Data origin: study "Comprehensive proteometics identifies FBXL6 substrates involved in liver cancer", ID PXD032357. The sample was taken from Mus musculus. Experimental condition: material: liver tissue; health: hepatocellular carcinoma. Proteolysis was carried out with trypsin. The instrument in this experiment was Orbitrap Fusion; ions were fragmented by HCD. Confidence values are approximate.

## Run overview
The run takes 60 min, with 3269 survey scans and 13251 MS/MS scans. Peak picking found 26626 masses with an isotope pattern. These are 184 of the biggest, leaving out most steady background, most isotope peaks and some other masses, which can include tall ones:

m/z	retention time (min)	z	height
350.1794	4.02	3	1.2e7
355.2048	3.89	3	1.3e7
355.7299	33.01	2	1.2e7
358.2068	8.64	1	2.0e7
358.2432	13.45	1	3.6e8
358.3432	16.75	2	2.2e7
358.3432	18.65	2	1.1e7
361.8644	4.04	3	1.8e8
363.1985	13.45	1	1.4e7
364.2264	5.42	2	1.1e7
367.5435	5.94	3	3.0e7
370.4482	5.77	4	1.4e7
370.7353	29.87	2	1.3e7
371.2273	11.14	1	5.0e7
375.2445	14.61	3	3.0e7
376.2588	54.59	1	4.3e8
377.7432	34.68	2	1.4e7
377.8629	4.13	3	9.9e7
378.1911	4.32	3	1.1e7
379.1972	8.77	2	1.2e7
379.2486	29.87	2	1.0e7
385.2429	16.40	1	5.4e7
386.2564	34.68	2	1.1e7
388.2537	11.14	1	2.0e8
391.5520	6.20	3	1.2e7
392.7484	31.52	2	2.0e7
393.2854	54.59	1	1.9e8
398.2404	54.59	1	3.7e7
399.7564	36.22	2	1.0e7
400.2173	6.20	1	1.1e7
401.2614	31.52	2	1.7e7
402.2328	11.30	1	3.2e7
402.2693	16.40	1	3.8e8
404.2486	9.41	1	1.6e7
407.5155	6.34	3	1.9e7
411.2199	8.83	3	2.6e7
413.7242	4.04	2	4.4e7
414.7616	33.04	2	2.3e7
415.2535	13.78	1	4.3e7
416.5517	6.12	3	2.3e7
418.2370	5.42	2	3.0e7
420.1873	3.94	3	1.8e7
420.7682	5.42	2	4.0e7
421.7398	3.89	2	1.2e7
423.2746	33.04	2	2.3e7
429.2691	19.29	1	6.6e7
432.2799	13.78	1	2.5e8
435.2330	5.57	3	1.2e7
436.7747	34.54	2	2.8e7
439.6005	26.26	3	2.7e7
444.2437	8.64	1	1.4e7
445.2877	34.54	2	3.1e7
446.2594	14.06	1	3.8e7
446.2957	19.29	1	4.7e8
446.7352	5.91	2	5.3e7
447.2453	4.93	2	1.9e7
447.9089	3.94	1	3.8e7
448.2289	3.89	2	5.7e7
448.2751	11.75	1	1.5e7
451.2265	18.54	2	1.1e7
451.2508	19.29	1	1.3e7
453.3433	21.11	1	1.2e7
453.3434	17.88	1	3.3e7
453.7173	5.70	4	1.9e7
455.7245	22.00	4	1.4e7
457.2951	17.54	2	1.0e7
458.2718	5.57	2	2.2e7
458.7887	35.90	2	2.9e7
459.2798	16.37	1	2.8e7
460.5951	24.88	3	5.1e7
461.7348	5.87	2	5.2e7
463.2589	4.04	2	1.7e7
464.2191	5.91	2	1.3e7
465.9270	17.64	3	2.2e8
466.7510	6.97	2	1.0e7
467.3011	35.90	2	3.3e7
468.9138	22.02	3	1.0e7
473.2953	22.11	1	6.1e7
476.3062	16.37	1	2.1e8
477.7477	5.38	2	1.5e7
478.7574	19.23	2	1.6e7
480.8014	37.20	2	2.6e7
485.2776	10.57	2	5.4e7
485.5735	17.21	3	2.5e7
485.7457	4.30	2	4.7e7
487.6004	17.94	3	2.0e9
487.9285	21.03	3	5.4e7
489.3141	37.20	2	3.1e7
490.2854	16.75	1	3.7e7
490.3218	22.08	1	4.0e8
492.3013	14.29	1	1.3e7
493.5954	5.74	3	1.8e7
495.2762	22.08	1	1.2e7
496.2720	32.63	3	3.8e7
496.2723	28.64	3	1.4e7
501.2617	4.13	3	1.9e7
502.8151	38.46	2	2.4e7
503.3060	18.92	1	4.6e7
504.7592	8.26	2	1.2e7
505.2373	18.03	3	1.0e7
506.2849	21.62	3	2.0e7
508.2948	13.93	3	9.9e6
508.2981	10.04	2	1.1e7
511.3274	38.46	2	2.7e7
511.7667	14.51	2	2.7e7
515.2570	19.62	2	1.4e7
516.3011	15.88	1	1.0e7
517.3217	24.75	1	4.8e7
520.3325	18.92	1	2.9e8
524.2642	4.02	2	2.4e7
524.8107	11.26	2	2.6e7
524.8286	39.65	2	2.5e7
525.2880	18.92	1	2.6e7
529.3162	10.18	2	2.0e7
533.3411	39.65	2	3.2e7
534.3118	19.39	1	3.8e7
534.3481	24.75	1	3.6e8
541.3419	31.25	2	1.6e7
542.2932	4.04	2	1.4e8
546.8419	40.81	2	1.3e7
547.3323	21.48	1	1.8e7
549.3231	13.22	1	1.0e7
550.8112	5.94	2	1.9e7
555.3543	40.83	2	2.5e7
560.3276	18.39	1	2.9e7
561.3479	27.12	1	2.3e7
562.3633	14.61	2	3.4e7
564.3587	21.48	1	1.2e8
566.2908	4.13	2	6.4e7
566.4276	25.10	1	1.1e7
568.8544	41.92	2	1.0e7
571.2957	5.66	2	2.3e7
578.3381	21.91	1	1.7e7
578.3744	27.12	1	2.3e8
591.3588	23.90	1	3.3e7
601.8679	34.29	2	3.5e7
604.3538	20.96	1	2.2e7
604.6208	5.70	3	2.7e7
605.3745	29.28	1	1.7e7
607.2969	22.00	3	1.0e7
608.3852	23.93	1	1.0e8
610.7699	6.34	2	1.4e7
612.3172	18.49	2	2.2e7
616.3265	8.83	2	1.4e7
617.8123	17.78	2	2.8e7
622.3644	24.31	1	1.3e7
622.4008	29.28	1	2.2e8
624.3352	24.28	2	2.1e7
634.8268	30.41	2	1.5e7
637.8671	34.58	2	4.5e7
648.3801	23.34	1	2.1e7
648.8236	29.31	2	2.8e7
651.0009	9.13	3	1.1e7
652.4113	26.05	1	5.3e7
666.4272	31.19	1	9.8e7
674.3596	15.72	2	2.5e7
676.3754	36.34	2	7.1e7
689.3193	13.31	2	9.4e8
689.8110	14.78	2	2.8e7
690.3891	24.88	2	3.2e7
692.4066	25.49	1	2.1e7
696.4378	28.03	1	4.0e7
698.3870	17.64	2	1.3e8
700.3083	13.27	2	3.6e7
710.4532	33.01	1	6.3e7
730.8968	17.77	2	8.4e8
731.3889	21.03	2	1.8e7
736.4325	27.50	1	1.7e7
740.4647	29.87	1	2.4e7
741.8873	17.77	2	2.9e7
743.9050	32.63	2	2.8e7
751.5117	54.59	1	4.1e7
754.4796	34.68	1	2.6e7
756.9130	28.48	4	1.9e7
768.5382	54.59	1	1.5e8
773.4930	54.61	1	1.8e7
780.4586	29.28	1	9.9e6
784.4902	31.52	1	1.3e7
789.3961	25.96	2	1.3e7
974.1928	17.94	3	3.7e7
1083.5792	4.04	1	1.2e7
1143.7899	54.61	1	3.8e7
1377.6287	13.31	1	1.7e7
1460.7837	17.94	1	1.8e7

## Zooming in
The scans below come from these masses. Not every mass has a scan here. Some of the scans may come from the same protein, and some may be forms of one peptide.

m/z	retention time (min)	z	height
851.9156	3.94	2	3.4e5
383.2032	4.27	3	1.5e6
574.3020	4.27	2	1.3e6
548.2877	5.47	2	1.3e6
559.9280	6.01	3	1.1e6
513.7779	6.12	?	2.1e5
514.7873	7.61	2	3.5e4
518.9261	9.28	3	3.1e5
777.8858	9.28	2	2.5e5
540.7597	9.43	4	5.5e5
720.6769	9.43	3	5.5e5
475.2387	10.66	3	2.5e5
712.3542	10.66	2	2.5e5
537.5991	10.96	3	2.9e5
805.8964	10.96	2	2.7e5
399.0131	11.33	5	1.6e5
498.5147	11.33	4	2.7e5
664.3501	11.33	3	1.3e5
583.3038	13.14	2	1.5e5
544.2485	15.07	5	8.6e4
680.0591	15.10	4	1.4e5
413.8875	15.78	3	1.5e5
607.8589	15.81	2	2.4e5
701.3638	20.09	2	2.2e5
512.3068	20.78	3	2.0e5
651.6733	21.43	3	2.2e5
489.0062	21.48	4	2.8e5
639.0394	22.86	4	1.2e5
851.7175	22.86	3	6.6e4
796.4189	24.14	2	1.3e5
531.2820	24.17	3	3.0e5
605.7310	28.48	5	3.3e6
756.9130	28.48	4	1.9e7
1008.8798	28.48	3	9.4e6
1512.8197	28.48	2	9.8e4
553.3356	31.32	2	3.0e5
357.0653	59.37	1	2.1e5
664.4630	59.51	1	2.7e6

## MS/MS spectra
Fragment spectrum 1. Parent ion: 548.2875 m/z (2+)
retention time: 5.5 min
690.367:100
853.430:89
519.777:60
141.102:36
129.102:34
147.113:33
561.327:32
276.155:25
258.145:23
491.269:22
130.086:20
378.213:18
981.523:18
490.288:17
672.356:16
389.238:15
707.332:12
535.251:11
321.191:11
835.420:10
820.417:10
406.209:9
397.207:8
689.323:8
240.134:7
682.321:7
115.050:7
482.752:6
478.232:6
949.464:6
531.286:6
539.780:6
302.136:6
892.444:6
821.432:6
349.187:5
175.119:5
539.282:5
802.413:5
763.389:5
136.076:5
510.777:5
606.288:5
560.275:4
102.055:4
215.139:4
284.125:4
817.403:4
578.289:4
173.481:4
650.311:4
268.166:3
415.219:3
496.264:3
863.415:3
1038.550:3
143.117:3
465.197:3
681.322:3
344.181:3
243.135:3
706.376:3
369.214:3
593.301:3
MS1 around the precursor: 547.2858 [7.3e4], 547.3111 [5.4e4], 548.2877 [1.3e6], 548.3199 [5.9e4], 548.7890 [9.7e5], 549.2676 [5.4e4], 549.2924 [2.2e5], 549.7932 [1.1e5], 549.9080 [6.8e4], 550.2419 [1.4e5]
Proposed peptide: K(gg)YEATLEK - 99%
From: Albumin (Alb, P07724)
Peak identities:
| m/z | ion |
|---|---|
| 102.055 | immonium E |
| 129.102 | y1-H2O |
| 130.086 | y1-NH3 |
| 136.076 | immonium Y |
| 147.113 | y1 |
| 215.139 | int TL |
| 243.135 | int LE |
| 258.145 | y2-H2O |
| 276.155 | y2 |
| 284.125 | int EAT-H2O |
| 302.136 | int EAT |
| 344.181 | int TLE |
| 378.213 | a2 |
| 389.238 | y3 |
| 406.209 | b2 |
| 415.219 | int EATL |
| 465.197 | int YEAT |
| 490.288 | y4 |
| 535.251 | b3 |
| 539.282 | precursor-H2O++ |
| 539.780 | precursor-NH3++ |
| 561.327 | y5 |
| 606.288 | b4 |
| 672.356 | y6-H2O |
| 689.323 | b5-H2O |
| 690.367 | y6 |
| 707.332 | b5 |
| 802.413 | b6-H2O |
| 820.417 | b6 |
| 835.420 | y7-H2O |
| 853.430 | y7 |
| 949.464 | b7 |

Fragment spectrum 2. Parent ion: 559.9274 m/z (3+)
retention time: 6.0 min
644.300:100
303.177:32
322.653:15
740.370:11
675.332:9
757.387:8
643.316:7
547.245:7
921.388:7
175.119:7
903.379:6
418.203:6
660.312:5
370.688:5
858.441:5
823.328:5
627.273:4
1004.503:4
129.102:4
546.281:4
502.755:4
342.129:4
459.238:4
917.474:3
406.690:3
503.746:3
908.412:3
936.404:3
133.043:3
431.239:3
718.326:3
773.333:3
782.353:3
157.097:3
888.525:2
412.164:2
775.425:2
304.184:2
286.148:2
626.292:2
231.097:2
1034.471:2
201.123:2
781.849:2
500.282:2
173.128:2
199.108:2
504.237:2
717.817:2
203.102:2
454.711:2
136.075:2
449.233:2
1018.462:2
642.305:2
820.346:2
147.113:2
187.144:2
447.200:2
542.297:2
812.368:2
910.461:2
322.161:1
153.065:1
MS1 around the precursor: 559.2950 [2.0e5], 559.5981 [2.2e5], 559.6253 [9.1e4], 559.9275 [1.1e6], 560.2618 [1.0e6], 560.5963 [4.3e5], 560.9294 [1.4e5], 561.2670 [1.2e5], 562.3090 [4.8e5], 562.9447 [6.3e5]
Proposed peptide: VGTK(gg)C(cam)C(cam)TLPEDQR - 99%
From: Albumin (Alb, P07724)
Peak identities:
| m/z | ion |
|---|---|
| 129.102 | a2 |
| 133.043 | immonium C(cam) |
| 157.097 | b2 |
| 175.119 | y1 |
| 286.148 | y2-NH3 |
| 303.177 | y2 |
| 322.653 | y5++ |
| 342.129 | int PED |
| 418.203 | y3 |
| 500.282 | b4 |
| 547.245 | y4 |
| 626.292 | y5-H2O |
| 627.273 | y5-NH3 |
| 642.305 | b5-H2O |
| 644.300 | y5 |
| 660.312 | b5 |
| 757.387 | y6 |
| 820.346 | b6 |
| 858.441 | y7 |
| 903.379 | b7-H2O |
| 921.388 | b7 |
| 1018.462 | y8 |
| 1034.471 | b8 |

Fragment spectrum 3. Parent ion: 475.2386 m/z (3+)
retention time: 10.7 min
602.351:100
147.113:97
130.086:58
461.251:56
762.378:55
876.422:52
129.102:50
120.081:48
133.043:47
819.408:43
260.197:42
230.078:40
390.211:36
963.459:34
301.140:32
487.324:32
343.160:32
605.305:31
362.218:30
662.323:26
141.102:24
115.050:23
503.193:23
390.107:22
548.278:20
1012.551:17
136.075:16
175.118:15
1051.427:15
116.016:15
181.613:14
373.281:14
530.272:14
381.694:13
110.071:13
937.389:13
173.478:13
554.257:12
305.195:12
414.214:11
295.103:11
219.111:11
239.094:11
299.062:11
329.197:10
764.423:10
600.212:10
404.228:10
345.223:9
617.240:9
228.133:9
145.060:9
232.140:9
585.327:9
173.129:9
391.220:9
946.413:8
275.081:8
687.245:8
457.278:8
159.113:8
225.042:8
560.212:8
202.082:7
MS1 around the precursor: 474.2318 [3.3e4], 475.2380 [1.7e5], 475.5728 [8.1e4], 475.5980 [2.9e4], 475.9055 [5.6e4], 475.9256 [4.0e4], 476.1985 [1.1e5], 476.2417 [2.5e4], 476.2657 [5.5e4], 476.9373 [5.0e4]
Proposed peptide: K(gg)FASGGC(cam)DNLIK - 99%
From: Protein SEC13 homolog (Sec13, Q9D1M0)
Peak identities:
| m/z | ion |
|---|---|
| 115.050 | int GG |
| 120.081 | immonium F |
| 129.102 | y1-H2O |
| 130.086 | y1-NH3 |
| 133.043 | immonium C(cam) |
| 145.060 | int SG |
| 147.113 | y1 |
| 202.082 | int SGG |
| 219.111 | int FA |
| 228.133 | int NL |
| 230.078 | int DN |
| 260.197 | y2 |
| 275.081 | int GGC(cam) |
| 343.160 | int DNL |
| 362.218 | a2 |
| 373.281 | y3 |
| 381.694 | y6++ |
| 390.107 | int C(cam)DN |
| 390.211 | b2 |
| 461.251 | b3 |
| 487.324 | y4 |
| 503.193 | int C(cam)DNL |
| 530.272 | b4-H2O |
| 548.278 | b4 |
| 585.327 | y5-NH3 |
| 602.351 | y5 |
| 605.305 | b5 |
| 662.323 | b6 |
| 762.378 | y6 |
| 819.408 | y7 |
| 876.422 | y8 |
| 937.389 | b8 |
| 963.459 | y9 |
| 1051.427 | b9 |

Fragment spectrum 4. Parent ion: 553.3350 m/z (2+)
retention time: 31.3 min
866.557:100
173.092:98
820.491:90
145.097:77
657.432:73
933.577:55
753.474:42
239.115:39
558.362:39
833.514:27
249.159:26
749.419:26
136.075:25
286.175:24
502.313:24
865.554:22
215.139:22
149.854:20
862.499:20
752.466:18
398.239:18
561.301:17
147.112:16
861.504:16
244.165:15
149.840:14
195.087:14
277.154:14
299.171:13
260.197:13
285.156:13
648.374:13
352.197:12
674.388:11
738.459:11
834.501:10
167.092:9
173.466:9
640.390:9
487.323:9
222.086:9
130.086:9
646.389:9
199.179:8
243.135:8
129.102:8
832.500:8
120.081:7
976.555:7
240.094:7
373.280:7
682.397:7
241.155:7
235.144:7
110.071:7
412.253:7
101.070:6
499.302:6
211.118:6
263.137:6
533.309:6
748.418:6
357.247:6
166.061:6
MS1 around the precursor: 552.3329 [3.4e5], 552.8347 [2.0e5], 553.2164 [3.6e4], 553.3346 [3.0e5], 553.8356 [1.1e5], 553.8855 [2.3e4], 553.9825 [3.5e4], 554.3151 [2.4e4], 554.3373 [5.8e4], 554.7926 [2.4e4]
Proposed peptide: unassigned

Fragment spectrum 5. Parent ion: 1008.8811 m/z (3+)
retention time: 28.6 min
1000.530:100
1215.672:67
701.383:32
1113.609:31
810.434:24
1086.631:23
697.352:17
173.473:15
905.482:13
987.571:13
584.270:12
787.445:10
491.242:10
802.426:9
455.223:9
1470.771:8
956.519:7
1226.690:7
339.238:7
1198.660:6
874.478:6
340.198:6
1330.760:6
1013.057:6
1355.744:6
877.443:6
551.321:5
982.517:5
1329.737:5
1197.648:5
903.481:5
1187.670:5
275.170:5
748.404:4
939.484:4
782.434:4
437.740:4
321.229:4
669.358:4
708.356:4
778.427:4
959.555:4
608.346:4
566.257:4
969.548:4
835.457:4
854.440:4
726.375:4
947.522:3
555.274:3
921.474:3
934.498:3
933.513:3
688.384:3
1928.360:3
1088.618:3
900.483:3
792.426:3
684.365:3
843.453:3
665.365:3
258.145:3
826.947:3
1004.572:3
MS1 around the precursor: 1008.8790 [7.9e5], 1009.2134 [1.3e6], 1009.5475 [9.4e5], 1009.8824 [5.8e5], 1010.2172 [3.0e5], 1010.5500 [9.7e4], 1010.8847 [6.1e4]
Proposed peptide: KPLPDHVSIVEPK(gg)DEILPTTPISEQK - 99%
From: Small ribosomal subunit protein uS3 (Rps3, P62908)
Peak identities:
| m/z | ion |
|---|---|
| 258.145 | y2-NH3 |
| 275.170 | y2 |
| 321.229 | b3-H2O |
| 339.238 | b3 |
| 340.198 | int PK(gg) |
| 437.740 | b8++ |
| 455.223 | int PK(gg)D |
| 491.242 | y4 |
| 551.321 | b5 |
| 555.274 | int PISEQ |
| 584.270 | int EPK(gg)D |
| 608.346 | b11++ |
| 669.358 | y12-H2O++ |
| 684.365 | y6-NH3 |
| 688.384 | b6 |
| 697.352 | int PK(gg)DEI |
| 701.383 | y6 |
| 787.445 | b7 |
| 802.426 | y7 |
| 810.434 | int PK(gg)DEIL |
| 826.947 | b14-NH3++ |
| 835.457 | b14++ |
| 874.478 | b8 |
| 903.481 | y8 |
| 905.482 | y15++ |
| 947.522 | b16-H2O++ |
| 956.519 | b16++ |
| 969.548 | b9-H2O |
| 982.517 | y9-H2O |
| 987.571 | b9 |
| 1000.530 | y9 |
| 1013.057 | b17++ |
| 1086.631 | b10 |
| 1113.609 | y10 |
| 1197.648 | b11-H2O |
| 1198.660 | b11-NH3 |
| 1215.672 | b11 |
| 1226.690 | y11 |
| 1355.744 | y12 |
| 1470.771 | y13 |

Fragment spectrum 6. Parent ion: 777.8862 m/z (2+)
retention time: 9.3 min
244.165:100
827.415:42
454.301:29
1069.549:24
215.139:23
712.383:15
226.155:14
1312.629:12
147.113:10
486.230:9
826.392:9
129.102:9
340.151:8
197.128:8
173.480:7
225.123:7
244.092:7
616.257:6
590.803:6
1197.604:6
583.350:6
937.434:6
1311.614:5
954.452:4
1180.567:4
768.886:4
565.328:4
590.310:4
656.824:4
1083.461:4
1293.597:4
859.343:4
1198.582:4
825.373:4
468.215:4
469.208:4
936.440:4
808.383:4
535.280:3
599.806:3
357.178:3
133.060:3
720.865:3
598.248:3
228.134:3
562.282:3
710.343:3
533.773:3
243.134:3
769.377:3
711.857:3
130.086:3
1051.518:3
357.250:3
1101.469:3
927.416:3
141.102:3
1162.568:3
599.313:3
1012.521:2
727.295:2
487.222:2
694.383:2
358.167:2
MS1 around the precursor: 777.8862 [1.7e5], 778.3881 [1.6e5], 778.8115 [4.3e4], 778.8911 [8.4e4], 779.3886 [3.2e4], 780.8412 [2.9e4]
Proposed peptide: ELDQK(gg)DEEPLPK - 99%
From: Monocarboxylate transporter 12 (Slc16a12, Q8BGC3)
Peak identities:
| m/z | ion |
|---|---|
| 129.102 | y1-H2O |
| 130.086 | y1-NH3 |
| 147.113 | y1 |
| 215.139 | a2 |
| 225.123 | b2-H2O |
| 226.155 | y2-H2O |
| 243.134 | b2 |
| 244.092 | int DQ |
| 244.165 | y2 |
| 340.151 | b3-H2O |
| 357.178 | int LDQ |
| 357.250 | y3 |
| 358.167 | b3 |
| 454.301 | y4 |
| 468.215 | b4-H2O |
| 486.230 | int DQK(gg) |
| 535.280 | y8++ |
| 565.328 | y5-H2O |
| 583.350 | y5 |
| 590.310 | y9-H2O++ |
| 590.803 | y9-NH3++ |
| 599.313 | y9++ |
| 616.257 | int K(gg)DEE |
| 656.824 | y10++ |
| 694.383 | y6-H2O |
| 710.343 | b5-H2O |
| 712.383 | y6 |
| 768.886 | precursor-H2O++ |
| 769.377 | precursor-NH3++ |
| 825.373 | b6-H2O |
| 827.415 | y7 |
| 1069.549 | y8 |
| 1083.461 | b8-H2O |
| 1101.469 | b8 |
| 1180.567 | y9-NH3 |
| 1197.604 | y9 |
| 1293.597 | b10-H2O |
| 1311.614 | b10 |
| 1312.629 | y10 |

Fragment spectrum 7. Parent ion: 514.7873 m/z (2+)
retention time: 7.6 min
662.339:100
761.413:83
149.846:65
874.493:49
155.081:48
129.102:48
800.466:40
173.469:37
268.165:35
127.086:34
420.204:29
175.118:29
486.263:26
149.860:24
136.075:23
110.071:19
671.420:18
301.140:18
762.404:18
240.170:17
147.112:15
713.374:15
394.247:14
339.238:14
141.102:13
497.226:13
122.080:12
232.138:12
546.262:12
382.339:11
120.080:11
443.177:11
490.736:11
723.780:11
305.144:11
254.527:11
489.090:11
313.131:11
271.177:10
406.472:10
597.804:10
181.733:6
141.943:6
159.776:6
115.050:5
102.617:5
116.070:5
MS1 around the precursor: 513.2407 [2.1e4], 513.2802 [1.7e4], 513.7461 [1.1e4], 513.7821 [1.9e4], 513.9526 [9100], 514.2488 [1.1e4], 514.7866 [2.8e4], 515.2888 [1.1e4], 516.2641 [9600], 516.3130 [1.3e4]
Proposed peptide: GPLVK(gg)MGGR - 99%
From: Pleckstrin homology like domain, family B, member 3 (Phldb3, E9QAF4)
Peak identities:
| m/z | ion |
|---|---|
| 115.050 | int GG |
| 127.086 | a2 |
| 155.081 | b2 |
| 175.118 | y1 |
| 232.138 | y2 |
| 240.170 | a3 |
| 268.165 | b3 |
| 420.204 | y4 |
| 662.339 | y5 |
| 761.413 | y6 |
| 874.493 | y7 |

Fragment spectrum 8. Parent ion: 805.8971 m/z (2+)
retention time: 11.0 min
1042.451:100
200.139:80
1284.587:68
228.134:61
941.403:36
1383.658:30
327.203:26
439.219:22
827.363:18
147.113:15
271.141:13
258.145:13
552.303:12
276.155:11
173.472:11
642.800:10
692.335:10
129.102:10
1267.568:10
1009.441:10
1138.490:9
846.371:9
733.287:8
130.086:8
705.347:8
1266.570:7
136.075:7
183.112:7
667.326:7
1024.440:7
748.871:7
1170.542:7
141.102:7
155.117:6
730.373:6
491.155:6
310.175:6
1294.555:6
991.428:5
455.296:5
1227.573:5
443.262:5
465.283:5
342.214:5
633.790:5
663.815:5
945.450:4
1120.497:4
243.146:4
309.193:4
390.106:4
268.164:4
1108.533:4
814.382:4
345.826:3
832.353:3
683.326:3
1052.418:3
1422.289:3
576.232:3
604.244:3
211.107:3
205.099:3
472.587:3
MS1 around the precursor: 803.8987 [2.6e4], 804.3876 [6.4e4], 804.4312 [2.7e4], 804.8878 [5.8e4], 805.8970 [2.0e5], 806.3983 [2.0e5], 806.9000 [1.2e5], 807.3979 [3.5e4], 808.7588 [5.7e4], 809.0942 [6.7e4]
Proposed peptide: NLVK(gg)TNC(cam)DLYEK - 99%
From: Albumin (Alb, P07724)
Peak identities:
| m/z | ion |
|---|---|
| 129.102 | y1-H2O |
| 130.086 | y1-NH3 |
| 136.075 | immonium Y |
| 147.113 | y1 |
| 200.139 | a2 |
| 211.107 | b2-NH3 |
| 228.134 | b2 |
| 258.145 | y2-H2O |
| 276.155 | y2 |
| 309.193 | b3-H2O |
| 310.175 | b3-NH3 |
| 327.203 | b3 |
| 342.214 | int VK(gg) |
| 390.106 | int NC(cam)D |
| 439.219 | y3 |
| 443.262 | int VK(gg)T |
| 455.296 | int LVK(gg) |
| 491.155 | int TNC(cam)D |
| 552.303 | y4 |
| 633.790 | y9-H2O++ |
| 642.800 | y9++ |
| 667.326 | y5 |
| 683.326 | y10-H2O++ |
| 692.335 | y10++ |
| 748.871 | y11++ |
| 827.363 | y6 |
| 941.403 | y7 |
| 1024.440 | y8-H2O |
| 1042.451 | y8 |
| 1266.570 | y9-H2O |
| 1267.568 | y9-NH3 |
| 1284.587 | y9 |
| 1383.658 | y10 |

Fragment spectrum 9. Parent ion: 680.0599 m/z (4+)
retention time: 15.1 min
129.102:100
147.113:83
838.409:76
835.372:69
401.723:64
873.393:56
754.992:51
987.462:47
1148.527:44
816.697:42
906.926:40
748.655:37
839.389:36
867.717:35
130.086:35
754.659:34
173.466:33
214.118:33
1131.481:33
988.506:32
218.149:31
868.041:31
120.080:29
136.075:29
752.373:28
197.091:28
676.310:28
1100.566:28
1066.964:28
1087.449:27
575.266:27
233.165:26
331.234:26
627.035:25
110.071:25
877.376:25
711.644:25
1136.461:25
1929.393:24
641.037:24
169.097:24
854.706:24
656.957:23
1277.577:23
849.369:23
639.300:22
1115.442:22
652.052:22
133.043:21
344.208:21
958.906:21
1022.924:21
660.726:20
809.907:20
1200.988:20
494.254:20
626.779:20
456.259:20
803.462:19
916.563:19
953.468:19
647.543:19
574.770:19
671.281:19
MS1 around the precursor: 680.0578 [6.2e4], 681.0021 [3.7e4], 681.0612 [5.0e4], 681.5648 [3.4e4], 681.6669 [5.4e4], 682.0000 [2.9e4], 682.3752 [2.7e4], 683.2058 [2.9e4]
Proposed peptide: VNK(gg)EC(cam)C(cam)HGDLLEC(cam)ADDRAELAK - 99%
From: Albumin (Alb, P07724)
Peak identities:
| m/z | ion |
|---|---|
| 110.071 | immonium H |
| 129.102 | y1-H2O |
| 130.086 | y1-NH3 |
| 133.043 | immonium C(cam) |
| 147.113 | y1 |
| 197.091 | b2-NH3 |
| 214.118 | b2 |
| 218.149 | y2 |
| 331.234 | y3 |
| 344.208 | y6++ |
| 401.723 | y7++ |
| 456.259 | b3 |
| 574.770 | y10++ |
| 626.779 | y20++++ |
| 627.035 | y20++++ iso1 |
| 639.300 | y11++ |
| 711.644 | y18+++ |
| 752.373 | y13++ |
| 754.659 | y19+++ |
| 754.992 | y19+++ iso1 |
| 809.907 | y14++ |
| 835.372 | y20+++ |
| 838.409 | y15++ |
| 873.393 | y21+++ |
| 906.926 | y16++ |
| 988.506 | y9 |
| 1066.964 | y18++ |
| 1131.481 | y19++ |
| 1148.527 | y10 |
| 1277.577 | y11 |

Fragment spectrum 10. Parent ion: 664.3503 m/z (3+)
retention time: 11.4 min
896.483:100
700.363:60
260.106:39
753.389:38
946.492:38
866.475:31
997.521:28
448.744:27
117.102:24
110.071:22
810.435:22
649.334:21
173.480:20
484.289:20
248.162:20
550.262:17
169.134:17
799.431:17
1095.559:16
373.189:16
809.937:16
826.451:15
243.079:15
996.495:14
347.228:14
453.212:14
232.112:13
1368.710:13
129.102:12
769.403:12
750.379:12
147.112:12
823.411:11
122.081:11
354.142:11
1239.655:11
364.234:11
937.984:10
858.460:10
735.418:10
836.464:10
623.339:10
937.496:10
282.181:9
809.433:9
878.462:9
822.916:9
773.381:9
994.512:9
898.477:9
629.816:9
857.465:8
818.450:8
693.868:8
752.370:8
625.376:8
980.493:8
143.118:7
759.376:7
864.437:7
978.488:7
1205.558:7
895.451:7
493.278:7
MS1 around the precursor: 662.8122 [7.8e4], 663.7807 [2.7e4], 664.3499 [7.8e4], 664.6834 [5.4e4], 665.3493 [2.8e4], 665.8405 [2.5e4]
Proposed peptide: VC(cam)LLHEK(gg)TPVSEHVTK - 99%
From: Albumin (Alb, P07724)
Peak identities:
| m/z | ion |
|---|---|
| 110.071 | immonium H |
| 129.102 | y1-H2O |
| 147.112 | y1 |
| 232.112 | a2 |
| 248.162 | y2 |
| 260.106 | b2 |
| 347.228 | y3 |
| 354.142 | int SEH |
| 364.234 | int LLH |
| 373.189 | b3 |
| 448.744 | y8++ |
| 453.212 | int VSEH |
| 484.289 | y4 |
| 493.278 | int LLHE |
| 550.262 | int PVSEH |
| 623.339 | b5 |
| 649.334 | int PVSEHV |
| 700.363 | y6 |
| 752.370 | b6 |
| 753.389 | y12++ |
| 799.431 | y7 |
| 809.937 | y13++ |
| 810.435 | y13++ iso1 |
| 822.916 | b13++ |
| 823.411 | b13++ iso1 |
| 857.465 | y14-H2O++ |
| 866.475 | y14++ |
| 878.462 | y8-H2O |
| 896.483 | y8 |
| 937.496 | y15-H2O++ |
| 937.984 | y15-NH3++ |
| 946.492 | y15++ |
| 980.493 | y9-NH3 |
| 994.512 | b7 |
| 997.521 | y9 |
| 1095.559 | b8 |
| 1239.655 | y10 |
| 1368.710 | y11 |

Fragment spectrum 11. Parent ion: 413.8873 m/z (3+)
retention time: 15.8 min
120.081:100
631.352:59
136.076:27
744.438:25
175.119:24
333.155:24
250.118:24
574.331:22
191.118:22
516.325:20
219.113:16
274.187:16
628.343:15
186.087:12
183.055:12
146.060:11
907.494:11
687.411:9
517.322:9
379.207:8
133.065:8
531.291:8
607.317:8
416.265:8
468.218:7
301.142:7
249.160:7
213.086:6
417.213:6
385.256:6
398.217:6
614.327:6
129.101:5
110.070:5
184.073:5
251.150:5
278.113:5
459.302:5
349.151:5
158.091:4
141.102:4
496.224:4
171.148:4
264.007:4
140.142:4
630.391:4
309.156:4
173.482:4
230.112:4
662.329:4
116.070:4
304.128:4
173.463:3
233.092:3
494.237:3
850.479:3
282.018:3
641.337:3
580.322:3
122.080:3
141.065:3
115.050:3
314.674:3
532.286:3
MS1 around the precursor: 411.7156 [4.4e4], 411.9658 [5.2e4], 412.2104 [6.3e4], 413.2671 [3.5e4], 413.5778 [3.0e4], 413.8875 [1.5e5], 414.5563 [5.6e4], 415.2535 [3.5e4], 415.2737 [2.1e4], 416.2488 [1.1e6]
Proposed peptide: FANYIDK(gg)VR - 99%
From: Vimentin (Vim, P20152)
Peak identities:
| m/z | ion |
|---|---|
| 120.081 | immonium F |
| 136.076 | immonium Y |
| 158.091 | y1-NH3 |
| 175.119 | y1 |
| 186.087 | int AN |
| 191.118 | a2 |
| 219.113 | b2 |
| 250.118 | int NY-CO |
| 274.187 | y2 |
| 278.113 | int NY |
| 333.155 | b3 |
| 349.151 | int ANY |
| 496.224 | b4 |
| 516.325 | y3 |
| 614.327 | y4-NH3 |
| 631.352 | y4 |
| 744.438 | y5 |
| 907.494 | y6 |

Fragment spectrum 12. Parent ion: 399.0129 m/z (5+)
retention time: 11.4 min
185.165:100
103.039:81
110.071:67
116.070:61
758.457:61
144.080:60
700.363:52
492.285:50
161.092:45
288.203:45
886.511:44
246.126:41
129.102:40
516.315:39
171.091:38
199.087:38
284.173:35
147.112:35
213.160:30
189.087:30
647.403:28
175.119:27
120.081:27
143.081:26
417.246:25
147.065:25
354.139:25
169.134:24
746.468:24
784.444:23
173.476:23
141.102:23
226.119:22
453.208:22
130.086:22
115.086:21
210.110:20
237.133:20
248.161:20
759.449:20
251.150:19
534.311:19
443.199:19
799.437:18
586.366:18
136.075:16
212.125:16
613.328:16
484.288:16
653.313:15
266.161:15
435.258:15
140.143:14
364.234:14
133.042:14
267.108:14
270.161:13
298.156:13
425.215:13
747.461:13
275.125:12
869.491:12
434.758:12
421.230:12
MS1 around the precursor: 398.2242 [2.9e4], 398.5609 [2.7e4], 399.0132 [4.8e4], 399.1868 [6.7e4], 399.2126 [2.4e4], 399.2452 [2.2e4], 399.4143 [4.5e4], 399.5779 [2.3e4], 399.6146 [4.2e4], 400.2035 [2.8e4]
The same neutral mass as scan 10, in a different charge state and at about the same time. Recurring here: scan 10's y1, y2, y4, y6 and y7.
Proposed peptide: VC(cam)LLHEK(gg)TPVSEHVTK - 85%
From: Albumin (Alb, P07724)
Peak identities:
| m/z | ion |
|---|---|
| 110.071 | immonium H |
| 116.070 | y2-NH3++ |
| 129.102 | y1-H2O |
| 130.086 | y1-NH3 |
| 133.042 | immonium C(cam) |
| 147.112 | y1 |
| 248.161 | y2 |
| 484.288 | y4 |
| 613.328 | y5 |
| 700.363 | y6 |
| 799.437 | y7 |

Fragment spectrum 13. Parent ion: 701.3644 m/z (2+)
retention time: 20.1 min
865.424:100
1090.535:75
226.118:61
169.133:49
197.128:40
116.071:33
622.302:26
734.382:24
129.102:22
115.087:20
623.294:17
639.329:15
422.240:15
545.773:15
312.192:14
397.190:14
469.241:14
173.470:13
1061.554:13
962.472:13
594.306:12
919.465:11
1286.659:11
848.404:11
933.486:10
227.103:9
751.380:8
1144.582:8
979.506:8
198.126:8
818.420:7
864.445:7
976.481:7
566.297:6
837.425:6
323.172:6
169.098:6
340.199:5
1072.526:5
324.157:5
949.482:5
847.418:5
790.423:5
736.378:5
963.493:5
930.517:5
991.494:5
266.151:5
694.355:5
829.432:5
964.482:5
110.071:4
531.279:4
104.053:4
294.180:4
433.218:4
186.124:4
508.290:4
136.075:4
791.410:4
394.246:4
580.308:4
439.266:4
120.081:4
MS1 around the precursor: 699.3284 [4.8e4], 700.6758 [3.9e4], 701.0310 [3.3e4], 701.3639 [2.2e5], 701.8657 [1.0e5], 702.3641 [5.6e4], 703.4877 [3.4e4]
Proposed peptide: GGKPEPPAMPQPVP - 99%
From: Small ribosomal subunit protein uS3 (Rps3, P62908)
Peak identities:
| m/z | ion |
|---|---|
| 104.053 | immonium M |
| 116.071 | y1 |
| 169.098 | int PA |
| 186.124 | int GK |
| 197.128 | y2-H2O |
| 226.118 | b3-NH3 |
| 227.103 | int PE |
| 266.151 | int PPA |
| 294.180 | y3-H2O |
| 312.192 | y3 |
| 323.172 | b4-NH3 |
| 324.157 | int PEP |
| 340.199 | b4 |
| 397.190 | int PPAM |
| 422.240 | y4-H2O |
| 433.218 | b9++ |
| 469.241 | b5 |
| 545.773 | b11++ |
| 566.297 | b6 |
| 594.306 | b12++ |
| 622.302 | int PPAMPQ |
| 734.382 | b8 |
| 837.425 | a9 |
| 847.418 | b9-H2O |
| 848.404 | b9-NH3 |
| 865.424 | b9 |
| 933.486 | y9 |
| 962.472 | b10 |
| 1072.526 | b11-H2O |
| 1090.535 | b11 |
| 1286.659 | b13 |

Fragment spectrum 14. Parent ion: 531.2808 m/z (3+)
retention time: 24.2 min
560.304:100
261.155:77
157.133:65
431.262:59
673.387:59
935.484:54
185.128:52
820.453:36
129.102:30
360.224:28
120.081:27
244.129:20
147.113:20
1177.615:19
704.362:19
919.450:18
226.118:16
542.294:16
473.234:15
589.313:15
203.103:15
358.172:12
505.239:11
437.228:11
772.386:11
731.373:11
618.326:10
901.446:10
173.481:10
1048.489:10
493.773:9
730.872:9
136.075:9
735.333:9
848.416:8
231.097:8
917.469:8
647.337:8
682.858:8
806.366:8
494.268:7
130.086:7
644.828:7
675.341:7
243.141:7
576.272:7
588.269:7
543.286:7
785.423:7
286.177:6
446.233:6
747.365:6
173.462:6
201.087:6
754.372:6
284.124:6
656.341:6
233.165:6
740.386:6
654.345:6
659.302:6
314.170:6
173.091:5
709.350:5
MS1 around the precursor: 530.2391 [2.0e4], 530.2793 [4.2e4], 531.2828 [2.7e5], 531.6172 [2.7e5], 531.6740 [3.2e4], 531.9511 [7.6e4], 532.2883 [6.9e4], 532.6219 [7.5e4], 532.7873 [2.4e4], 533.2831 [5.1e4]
Proposed peptide: IATEK(gg)DFLEAVNK - 99%
From: 26S proteasome regulatory subunit 7 (Psmc2, P46471)
Peak identities:
| m/z | ion |
|---|---|
| 120.081 | immonium F |
| 129.102 | y1-H2O |
| 130.086 | y1-NH3 |
| 147.113 | y1 |
| 157.133 | a2 |
| 173.091 | int AT |
| 185.128 | b2 |
| 201.087 | int EA |
| 203.103 | int TE-CO |
| 231.097 | int TE |
| 244.129 | y2-NH3 |
| 261.155 | y2 |
| 286.177 | b3 |
| 314.170 | int LEA |
| 358.172 | int K(gg)D |
| 360.224 | y3 |
| 431.262 | y4 |
| 473.234 | int TEK(gg) |
| 505.239 | int K(gg)DF |
| 542.294 | y5-H2O |
| 560.304 | y5 |
| 589.313 | y9++ |
| 618.326 | int K(gg)DFL |
| 644.828 | y10-H2O++ |
| 673.387 | y6 |
| 704.362 | y11++ |
| 730.872 | y12-H2O++ |
| 731.373 | y12-NH3++ |
| 754.372 | b6-H2O |
| 772.386 | b6 |
| 820.453 | y7 |
| 901.446 | b7-H2O |
| 917.469 | y8-H2O |
| 919.450 | b7 |
| 935.484 | y8 |
| 1177.615 | y9 |

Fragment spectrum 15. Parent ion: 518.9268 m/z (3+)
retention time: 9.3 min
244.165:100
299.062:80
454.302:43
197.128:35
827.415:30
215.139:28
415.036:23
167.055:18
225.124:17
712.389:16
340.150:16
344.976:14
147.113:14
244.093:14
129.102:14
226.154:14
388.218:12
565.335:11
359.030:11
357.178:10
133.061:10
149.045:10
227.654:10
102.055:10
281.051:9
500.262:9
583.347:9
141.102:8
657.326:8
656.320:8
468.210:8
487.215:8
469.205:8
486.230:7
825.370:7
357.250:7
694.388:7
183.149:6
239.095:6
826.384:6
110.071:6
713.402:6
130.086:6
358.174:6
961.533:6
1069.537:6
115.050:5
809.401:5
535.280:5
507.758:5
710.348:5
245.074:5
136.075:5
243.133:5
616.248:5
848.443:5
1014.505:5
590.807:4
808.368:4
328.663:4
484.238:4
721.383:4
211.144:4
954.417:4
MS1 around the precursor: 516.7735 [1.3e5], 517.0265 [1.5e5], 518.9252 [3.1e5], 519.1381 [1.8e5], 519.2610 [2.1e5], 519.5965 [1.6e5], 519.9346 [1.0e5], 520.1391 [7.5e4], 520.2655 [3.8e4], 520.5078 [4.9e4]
The same neutral mass as scan 6, at another charge and at about the same time. Shared peaks include that scan's y1, y2, y3, y4, y5, y6, y7 and y8++.
Proposed peptide: ELDQK(gg)DEEPLPK - 99%
From: Monocarboxylate transporter 12 (Slc16a12, Q8BGC3)
Peak identities:
| m/z | ion |
|---|---|
| 102.055 | a1 |
| 129.102 | y1-H2O |
| 130.086 | y1-NH3 |
| 147.113 | y1 |
| 183.149 | int PL-CO |
| 211.144 | int PL |
| 215.139 | a2 |
| 225.124 | b2-H2O |
| 226.154 | y2-H2O |
| 227.654 | y4++ |
| 243.133 | b2 |
| 244.093 | int DQ |
| 244.165 | y2 |
| 340.150 | b3-H2O |
| 357.178 | int LDQ |
| 357.250 | y3 |
| 358.174 | int K(gg)D |
| 454.302 | y4 |
| 468.210 | b4-H2O |
| 469.205 | int K(gg)DE-H2O |
| 486.230 | int DQK(gg) |
| 487.215 | int K(gg)DE |
| 535.280 | y8++ |
| 565.335 | y5-H2O |
| 583.347 | y5 |
| 710.348 | b5-H2O |
| 712.389 | y6 |
| 809.401 | y7-H2O |
| 825.370 | b6-H2O |
| 827.415 | y7 |
| 954.417 | b7-H2O |

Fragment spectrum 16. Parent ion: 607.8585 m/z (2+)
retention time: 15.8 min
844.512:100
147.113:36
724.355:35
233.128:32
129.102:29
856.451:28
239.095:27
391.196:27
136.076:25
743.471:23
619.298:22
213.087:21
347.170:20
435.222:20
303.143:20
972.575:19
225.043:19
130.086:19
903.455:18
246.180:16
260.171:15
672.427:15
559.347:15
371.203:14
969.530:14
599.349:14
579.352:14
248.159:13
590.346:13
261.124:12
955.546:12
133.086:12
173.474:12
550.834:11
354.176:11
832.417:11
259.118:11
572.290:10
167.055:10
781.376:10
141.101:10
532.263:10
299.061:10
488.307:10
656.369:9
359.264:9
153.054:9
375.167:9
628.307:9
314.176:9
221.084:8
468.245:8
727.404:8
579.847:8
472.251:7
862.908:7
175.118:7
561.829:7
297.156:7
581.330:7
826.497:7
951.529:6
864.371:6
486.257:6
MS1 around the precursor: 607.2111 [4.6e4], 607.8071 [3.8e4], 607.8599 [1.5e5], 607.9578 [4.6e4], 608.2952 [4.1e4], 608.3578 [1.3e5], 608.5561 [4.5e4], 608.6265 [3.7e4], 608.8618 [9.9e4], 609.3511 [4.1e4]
Proposed peptide: K(gg)QTALAELVK - 99%
From: Albumin (Alb, P07724)
Peak identities:
| m/z | ion |
|---|---|
| 129.102 | y1-H2O |
| 130.086 | y1-NH3 |
| 147.113 | y1 |
| 246.180 | y2 |
| 354.176 | b2-NH3 |
| 359.264 | y3 |
| 371.203 | b2 |
| 472.251 | b3 |
| 488.307 | y4 |
| 559.347 | y5 |
| 599.349 | precursor-NH3++ |
| 656.369 | b5 |
| 672.427 | y6 |
| 727.404 | b6 |
| 743.471 | y7 |
| 826.497 | y8-H2O |
| 844.512 | y8 |
| 856.451 | b7 |
| 951.529 | b8-H2O |
| 955.546 | y9-NH3 |
| 969.530 | b8 |
| 972.575 | y9 |

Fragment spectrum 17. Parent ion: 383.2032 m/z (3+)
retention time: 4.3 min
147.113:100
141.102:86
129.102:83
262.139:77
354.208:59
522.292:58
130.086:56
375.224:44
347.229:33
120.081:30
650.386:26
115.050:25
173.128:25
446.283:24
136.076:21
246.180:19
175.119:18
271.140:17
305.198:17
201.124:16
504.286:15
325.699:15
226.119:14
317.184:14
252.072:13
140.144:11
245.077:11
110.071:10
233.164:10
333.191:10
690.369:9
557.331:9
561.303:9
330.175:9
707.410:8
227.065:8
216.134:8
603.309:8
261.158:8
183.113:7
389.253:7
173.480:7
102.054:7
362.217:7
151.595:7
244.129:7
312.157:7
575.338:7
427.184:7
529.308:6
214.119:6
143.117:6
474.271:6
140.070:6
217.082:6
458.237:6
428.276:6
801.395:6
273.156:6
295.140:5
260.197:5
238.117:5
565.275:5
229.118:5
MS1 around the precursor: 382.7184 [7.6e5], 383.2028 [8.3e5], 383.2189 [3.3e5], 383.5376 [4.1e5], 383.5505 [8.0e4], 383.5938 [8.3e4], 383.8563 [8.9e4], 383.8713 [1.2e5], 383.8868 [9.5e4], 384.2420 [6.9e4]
Proposed peptide: SK(gg)QDEVTVK - 99%
From: Monocarboxylate transporter 2 (Slc16a7, O70451)
Peak identities:
| m/z | ion |
|---|---|
| 102.054 | immonium E |
| 129.102 | y1-H2O |
| 130.086 | y1-NH3 |
| 147.113 | y1 |
| 246.180 | y2 |
| 330.175 | b2 |
| 347.229 | y3 |
| 458.237 | b3 |
| 557.331 | y5-H2O |
| 575.338 | y5 |
| 690.369 | y6 |
| 801.395 | y7-NH3 |

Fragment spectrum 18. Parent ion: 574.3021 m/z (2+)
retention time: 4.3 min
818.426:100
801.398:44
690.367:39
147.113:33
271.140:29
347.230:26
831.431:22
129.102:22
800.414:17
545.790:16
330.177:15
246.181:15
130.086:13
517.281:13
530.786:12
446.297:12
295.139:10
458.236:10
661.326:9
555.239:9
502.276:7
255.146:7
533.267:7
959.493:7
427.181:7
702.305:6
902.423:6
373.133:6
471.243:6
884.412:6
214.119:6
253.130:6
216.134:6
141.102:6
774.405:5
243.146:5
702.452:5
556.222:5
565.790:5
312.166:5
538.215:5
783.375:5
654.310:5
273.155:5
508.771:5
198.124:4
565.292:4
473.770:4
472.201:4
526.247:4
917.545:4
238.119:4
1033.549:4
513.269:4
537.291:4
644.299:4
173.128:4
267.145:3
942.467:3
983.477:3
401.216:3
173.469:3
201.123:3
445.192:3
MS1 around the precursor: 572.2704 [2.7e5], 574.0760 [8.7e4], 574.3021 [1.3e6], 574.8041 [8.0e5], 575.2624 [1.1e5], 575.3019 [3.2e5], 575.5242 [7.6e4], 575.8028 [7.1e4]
Same neutral mass as scan 17, at another charge and at about the same time. Recurring here: scan 17's b2, b3, y1, y2, y3 and y6.
Proposed peptide: SK(gg)QDEVTVK - 99%
From: Monocarboxylate transporter 2 (Slc16a7, O70451)
Peak identities:
| m/z | ion |
|---|---|
| 129.102 | y1-H2O |
| 130.086 | y1-NH3 |
| 147.113 | y1 |
| 173.128 | int VT-CO |
| 201.123 | int VT |
| 246.181 | y2 |
| 312.166 | b2-H2O |
| 330.177 | b2 |
| 347.230 | y3 |
| 373.133 | int QDE |
| 445.192 | int DEVT |
| 446.297 | y4 |
| 458.236 | b3 |
| 472.201 | int QDEV |
| 530.786 | y8++ |
| 565.292 | precursor-H2O++ |
| 565.790 | precursor-NH3++ |
| 690.367 | y6 |
| 702.305 | b5 |
| 800.414 | y7-H2O |
| 801.398 | y7-NH3 |
| 818.426 | y7 |
| 884.412 | b7-H2O |
| 902.423 | b7 |
| 983.477 | b8-H2O |

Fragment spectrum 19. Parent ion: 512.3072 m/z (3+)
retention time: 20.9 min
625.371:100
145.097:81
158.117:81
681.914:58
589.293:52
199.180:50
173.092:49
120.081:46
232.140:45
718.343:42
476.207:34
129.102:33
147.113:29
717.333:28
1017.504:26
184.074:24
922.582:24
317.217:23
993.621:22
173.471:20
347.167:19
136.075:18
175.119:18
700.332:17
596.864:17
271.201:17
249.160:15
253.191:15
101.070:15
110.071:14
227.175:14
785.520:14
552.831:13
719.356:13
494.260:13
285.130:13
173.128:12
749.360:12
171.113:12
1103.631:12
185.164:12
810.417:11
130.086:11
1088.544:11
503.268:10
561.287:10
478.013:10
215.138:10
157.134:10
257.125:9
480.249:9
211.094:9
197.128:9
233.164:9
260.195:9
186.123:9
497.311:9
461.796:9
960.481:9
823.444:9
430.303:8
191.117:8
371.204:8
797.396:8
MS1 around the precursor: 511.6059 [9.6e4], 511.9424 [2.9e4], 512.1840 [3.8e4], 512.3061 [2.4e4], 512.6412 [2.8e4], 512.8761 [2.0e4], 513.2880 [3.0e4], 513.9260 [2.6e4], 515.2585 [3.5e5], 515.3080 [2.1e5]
Proposed peptide: TAIGAQAHK(gg)LLGLK - 99%
From: Voltage-dependent calcium channel gamma-like subunit (Tmem37, Q9JJV3)
Peak identities:
| m/z | ion |
|---|---|
| 101.070 | immonium Q |
| 110.071 | immonium H |
| 129.102 | y1-H2O |
| 130.086 | y1-NH3 |
| 145.097 | a2 |
| 147.113 | y1 |
| 173.092 | b2 |
| 257.125 | int GAQ |
| 260.195 | y2 |
| 317.217 | y3 |
| 430.303 | y4 |
| 461.796 | y7++ |
| 497.311 | y8++ |
| 552.831 | y9-NH3++ |
| 596.864 | y10++ |
| 625.371 | y11++ |
| 681.914 | y12++ |
| 785.520 | y6 |
| 922.582 | y7 |
| 993.621 | y8 |

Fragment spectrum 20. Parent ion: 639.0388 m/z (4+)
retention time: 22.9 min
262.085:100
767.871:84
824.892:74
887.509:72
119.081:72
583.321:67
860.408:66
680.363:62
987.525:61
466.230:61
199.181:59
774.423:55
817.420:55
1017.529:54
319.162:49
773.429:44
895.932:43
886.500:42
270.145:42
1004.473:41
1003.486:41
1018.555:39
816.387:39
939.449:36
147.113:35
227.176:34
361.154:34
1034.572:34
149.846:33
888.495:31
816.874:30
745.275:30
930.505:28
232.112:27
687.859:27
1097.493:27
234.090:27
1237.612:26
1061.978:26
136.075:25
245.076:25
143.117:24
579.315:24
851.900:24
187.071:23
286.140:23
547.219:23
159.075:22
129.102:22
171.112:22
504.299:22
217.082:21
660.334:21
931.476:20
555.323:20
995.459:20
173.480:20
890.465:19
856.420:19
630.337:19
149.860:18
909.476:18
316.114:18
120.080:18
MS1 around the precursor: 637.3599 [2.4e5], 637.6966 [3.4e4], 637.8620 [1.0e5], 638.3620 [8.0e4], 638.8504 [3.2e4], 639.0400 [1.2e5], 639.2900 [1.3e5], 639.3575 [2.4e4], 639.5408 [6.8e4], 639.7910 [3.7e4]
Proposed peptide: TC(cam)VADESAANC(cam)DK(gg)SLHTLFGDK - 99%
From: Albumin (Alb, P07724)
Peak identities:
| m/z | ion |
|---|---|
| 120.080 | immonium F |
| 129.102 | y1-H2O |
| 143.117 | int VA-CO |
| 147.113 | y1 |
| 159.075 | int SA |
| 171.112 | int VA |
| 187.071 | int AD |
| 217.082 | int ES |
| 234.090 | a2 |
| 245.076 | int DE |
| 262.085 | b2 |
| 286.140 | int VAD |
| 316.114 | int ADE |
| 319.162 | y3 |
| 361.154 | b3 |
| 466.230 | y4 |
| 547.219 | b5 |
| 579.315 | y5 |
| 630.337 | y10++ |
| 680.363 | y6 |
| 687.859 | y11++ |
| 745.275 | b7-H2O |
| 767.871 | y12++ |
| 816.387 | y13-NH3++ |
| 817.420 | y7 |
| 824.892 | y13++ |
| 851.900 | y14-NH3++ |
| 860.408 | y14++ |
| 895.932 | y15++ |
| 930.505 | y8 |
| 939.449 | y16++ |
| 995.459 | y17-NH3++ |
| 1017.529 | y9 |

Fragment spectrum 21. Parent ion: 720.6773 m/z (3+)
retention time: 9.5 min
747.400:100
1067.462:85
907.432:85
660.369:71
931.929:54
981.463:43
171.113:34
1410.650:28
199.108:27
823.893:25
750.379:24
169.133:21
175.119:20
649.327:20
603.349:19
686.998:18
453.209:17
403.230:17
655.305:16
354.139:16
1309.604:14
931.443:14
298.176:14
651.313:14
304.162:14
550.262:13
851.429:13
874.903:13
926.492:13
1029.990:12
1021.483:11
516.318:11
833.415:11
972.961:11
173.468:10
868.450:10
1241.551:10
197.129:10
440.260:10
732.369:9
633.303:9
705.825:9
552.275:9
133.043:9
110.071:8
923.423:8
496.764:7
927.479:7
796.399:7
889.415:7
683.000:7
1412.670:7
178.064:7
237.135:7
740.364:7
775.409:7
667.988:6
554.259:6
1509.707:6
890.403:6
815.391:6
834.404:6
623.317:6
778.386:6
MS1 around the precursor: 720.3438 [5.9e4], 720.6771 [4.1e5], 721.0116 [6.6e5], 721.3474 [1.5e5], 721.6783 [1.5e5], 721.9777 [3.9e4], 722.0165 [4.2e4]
Proposed peptide: TPVSEHVTK(gg)C(cam)C(cam)SGSLVER - 99%
From: Albumin (Alb, P07724)
Peak identities:
| m/z | ion |
|---|---|
| 110.071 | immonium H |
| 133.043 | immonium C(cam) |
| 169.133 | int PV-CO |
| 171.113 | a2 |
| 175.119 | y1 |
| 197.129 | int PV |
| 199.108 | b2 |
| 237.135 | int HV |
| 298.176 | b3 |
| 304.162 | y2 |
| 354.139 | int SEH |
| 403.230 | y3 |
| 453.209 | int VSEH |
| 516.318 | y4 |
| 550.262 | int PVSEH |
| 603.349 | y5 |
| 623.317 | a6 |
| 633.303 | b6-H2O |
| 649.327 | int PVSEHV |
| 651.313 | b6 |
| 655.305 | y10++ |
| 660.369 | y6 |
| 686.998 | y17+++ |
| 705.825 | y11++ |
| 732.369 | b7-H2O |
| 747.400 | y7 |
| 750.379 | b7 |
| 823.893 | y13++ |
| 833.415 | b8-H2O |
| 851.429 | b8 |
| 889.415 | y8-H2O |
| 890.403 | y8-NH3 |
| 907.432 | y8 |
| 923.423 | y15-NH3++ |
| 931.929 | y15++ |
| 981.463 | y16++ |
| 1021.483 | y17-NH3++ |
| 1029.990 | y17++ |
| 1067.462 | y9 |
| 1309.604 | y10 |
| 1410.650 | y11 |
| 1509.707 | y12 |

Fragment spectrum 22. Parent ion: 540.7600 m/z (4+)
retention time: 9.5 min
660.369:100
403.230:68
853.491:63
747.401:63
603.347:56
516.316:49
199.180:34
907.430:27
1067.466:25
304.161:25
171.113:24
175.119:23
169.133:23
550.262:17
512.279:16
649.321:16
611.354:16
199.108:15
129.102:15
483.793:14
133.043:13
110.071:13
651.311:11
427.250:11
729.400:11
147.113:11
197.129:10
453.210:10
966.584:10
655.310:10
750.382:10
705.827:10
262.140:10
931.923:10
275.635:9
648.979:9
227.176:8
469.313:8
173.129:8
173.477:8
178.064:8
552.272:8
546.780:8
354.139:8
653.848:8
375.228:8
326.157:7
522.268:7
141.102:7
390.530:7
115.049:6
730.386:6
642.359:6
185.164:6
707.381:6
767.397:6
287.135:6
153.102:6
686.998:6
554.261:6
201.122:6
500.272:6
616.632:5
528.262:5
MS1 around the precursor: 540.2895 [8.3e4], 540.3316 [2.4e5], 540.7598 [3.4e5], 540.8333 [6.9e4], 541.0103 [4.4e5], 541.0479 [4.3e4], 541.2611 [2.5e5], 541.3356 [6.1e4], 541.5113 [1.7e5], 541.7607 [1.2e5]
The same neutral mass as scan 21, in a different charge state and at about the same time. Recurring here: scan 21's y6, y7, y8, y9, y10++, y11++, y15++ and y17+++.
Proposed peptide: TPVSEHVTK(gg)C(cam)C(cam)SGSLVER - 99%
From: Albumin (Alb, P07724)
Peak identities:
| m/z | ion |
|---|---|
| 110.071 | immonium H |
| 133.043 | immonium C(cam) |
| 169.133 | int PV-CO |
| 171.113 | a2 |
| 173.129 | int VT-CO |
| 175.119 | y1 |
| 197.129 | int PV |
| 199.108 | b2 |
| 201.122 | int VT |
| 287.135 | y2-NH3 |
| 304.161 | y2 |
| 326.157 | b6++ |
| 354.139 | int SEH |
| 403.230 | y3 |
| 453.210 | int VSEH |
| 516.316 | y4 |
| 550.262 | int PVSEH |
| 603.347 | y5 |
| 642.359 | y6-H2O |
| 651.311 | b6 |
| 655.310 | y10++ |
| 660.369 | y6 |
| 686.998 | y17+++ |
| 705.827 | y11++ |
| 747.401 | y7 |
| 750.382 | b7 |
| 907.430 | y8 |
| 931.923 | y15++ |
| 1067.466 | y9 |

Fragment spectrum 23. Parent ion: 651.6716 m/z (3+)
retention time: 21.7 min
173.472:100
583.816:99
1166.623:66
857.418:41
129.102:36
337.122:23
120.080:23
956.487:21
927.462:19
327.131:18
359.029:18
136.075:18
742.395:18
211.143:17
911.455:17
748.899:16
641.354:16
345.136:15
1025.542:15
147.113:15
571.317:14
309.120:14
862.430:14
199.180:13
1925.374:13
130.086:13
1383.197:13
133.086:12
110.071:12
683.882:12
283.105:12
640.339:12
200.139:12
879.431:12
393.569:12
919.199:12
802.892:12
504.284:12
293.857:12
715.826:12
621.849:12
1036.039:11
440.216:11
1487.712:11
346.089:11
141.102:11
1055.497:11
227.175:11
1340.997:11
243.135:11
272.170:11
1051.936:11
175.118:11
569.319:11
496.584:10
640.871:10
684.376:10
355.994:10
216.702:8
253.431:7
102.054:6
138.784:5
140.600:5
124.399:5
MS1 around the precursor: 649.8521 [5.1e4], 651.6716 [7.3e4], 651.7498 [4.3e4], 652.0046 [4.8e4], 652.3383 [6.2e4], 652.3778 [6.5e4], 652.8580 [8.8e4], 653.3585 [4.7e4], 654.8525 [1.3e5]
Proposed peptide: ETNLESLPLVDTHSK(gg)R - 99%
From: Vimentin (Vim, P20152)
Peak identities:
| m/z | ion |
|---|---|
| 102.054 | a1 |
| 110.071 | immonium H |
| 175.118 | y1 |
| 327.131 | b3-H2O |
| 345.136 | b3 |
| 440.216 | b4-H2O |
| 504.284 | y3 |
| 583.816 | y9++ |
| 641.354 | y4 |
| 683.882 | y11++ |
| 742.395 | y5 |
| 857.418 | y6 |
| 956.487 | y7 |
| 1166.623 | y9 |

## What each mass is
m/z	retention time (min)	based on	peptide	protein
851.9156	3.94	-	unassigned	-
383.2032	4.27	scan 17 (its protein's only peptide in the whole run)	SK(gg)QDEVTVK	Slc16a7 (rests on one peptide)
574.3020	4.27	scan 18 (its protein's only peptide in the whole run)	SK(gg)QDEVTVK	Slc16a7 (rests on one peptide)
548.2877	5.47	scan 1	K(gg)YEATLEK	Alb
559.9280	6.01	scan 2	VGTK(gg)C(cam)C(cam)TLPEDQR	Alb
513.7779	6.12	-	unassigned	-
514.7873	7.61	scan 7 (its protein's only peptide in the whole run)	GPLVK(gg)MGGR	Phldb3 (rests on one peptide)
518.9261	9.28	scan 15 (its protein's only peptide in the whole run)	ELDQK(gg)DEEPLPK	Slc16a12 (rests on one peptide)
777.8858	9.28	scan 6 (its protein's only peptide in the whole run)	ELDQK(gg)DEEPLPK	Slc16a12 (rests on one peptide)
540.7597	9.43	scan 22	TPVSEHVTK(gg)C(cam)C(cam)SGSLVER	Alb
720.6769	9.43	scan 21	TPVSEHVTK(gg)C(cam)C(cam)SGSLVER	Alb
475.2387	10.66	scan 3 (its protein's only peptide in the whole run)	K(gg)FASGGC(cam)DNLIK	Sec13 (rests on one peptide)
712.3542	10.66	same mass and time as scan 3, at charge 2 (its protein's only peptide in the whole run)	K(gg)FASGGC(cam)DNLIK	Sec13 (rests on one peptide)
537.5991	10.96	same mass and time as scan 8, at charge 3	NLVK(gg)TNC(cam)DLYEK	Alb
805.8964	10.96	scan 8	NLVK(gg)TNC(cam)DLYEK	Alb
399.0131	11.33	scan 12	VC(cam)LLHEK(gg)TPVSEHVTK	Alb
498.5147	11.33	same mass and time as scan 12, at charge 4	VC(cam)LLHEK(gg)TPVSEHVTK	Alb
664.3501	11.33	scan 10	VC(cam)LLHEK(gg)TPVSEHVTK	Alb
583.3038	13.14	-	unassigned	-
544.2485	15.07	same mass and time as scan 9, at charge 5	VNK(gg)EC(cam)C(cam)HGDLLEC(cam)ADDRAELAK	Alb
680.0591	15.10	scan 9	VNK(gg)EC(cam)C(cam)HGDLLEC(cam)ADDRAELAK	Alb
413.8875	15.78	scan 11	FANYIDK(gg)VR	Vim
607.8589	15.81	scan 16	K(gg)QTALAELVK	Alb
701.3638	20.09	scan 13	GGKPEPPAMPQPVP	Rps3
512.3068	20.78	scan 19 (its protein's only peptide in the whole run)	TAIGAQAHK(gg)LLGLK	Tmem37 (rests on one peptide)
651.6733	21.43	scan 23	ETNLESLPLVDTHSK(gg)R	Vim
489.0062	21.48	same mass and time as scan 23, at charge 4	ETNLESLPLVDTHSK(gg)R	Vim
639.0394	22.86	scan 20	TC(cam)VADESAANC(cam)DK(gg)SLHTLFGDK	Alb
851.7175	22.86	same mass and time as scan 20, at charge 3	TC(cam)VADESAANC(cam)DK(gg)SLHTLFGDK	Alb
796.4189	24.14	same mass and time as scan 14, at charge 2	IATEK(gg)DFLEAVNK	Psmc2
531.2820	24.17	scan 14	IATEK(gg)DFLEAVNK	Psmc2
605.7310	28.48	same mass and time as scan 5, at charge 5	KPLPDHVSIVEPK(gg)DEILPTTPISEQK	Rps3
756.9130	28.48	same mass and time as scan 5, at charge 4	KPLPDHVSIVEPK(gg)DEILPTTPISEQK	Rps3
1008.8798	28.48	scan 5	KPLPDHVSIVEPK(gg)DEILPTTPISEQK	Rps3
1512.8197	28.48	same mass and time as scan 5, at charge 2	KPLPDHVSIVEPK(gg)DEILPTTPISEQK	Rps3
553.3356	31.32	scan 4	unassigned	-
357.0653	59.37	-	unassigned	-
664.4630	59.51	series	likely a PEG-type polymer or detergent, in a series 44.026 Da apart in neutral mass	-

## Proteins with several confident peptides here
- Scans 1, 2, 8, 9, 10, 12, 16, 20, 21 and 22: 8 peptides of Albumin (Alb, P07724). These scans cover residues 76-97, 265-286, 376-383, 410-421, 457-469, 484-508 and 549-558 of its 608 residues.
- Scans 5 and 13: 2 peptides of Small ribosomal subunit protein uS3 (Rps3, P62908). These scans cover residues 202-241 of its 243 residues.
- Scans 11 and 23: 2 peptides of Vimentin (Vim, P20152). These scans cover residues 114-122 and 425-440 of its 466 residues.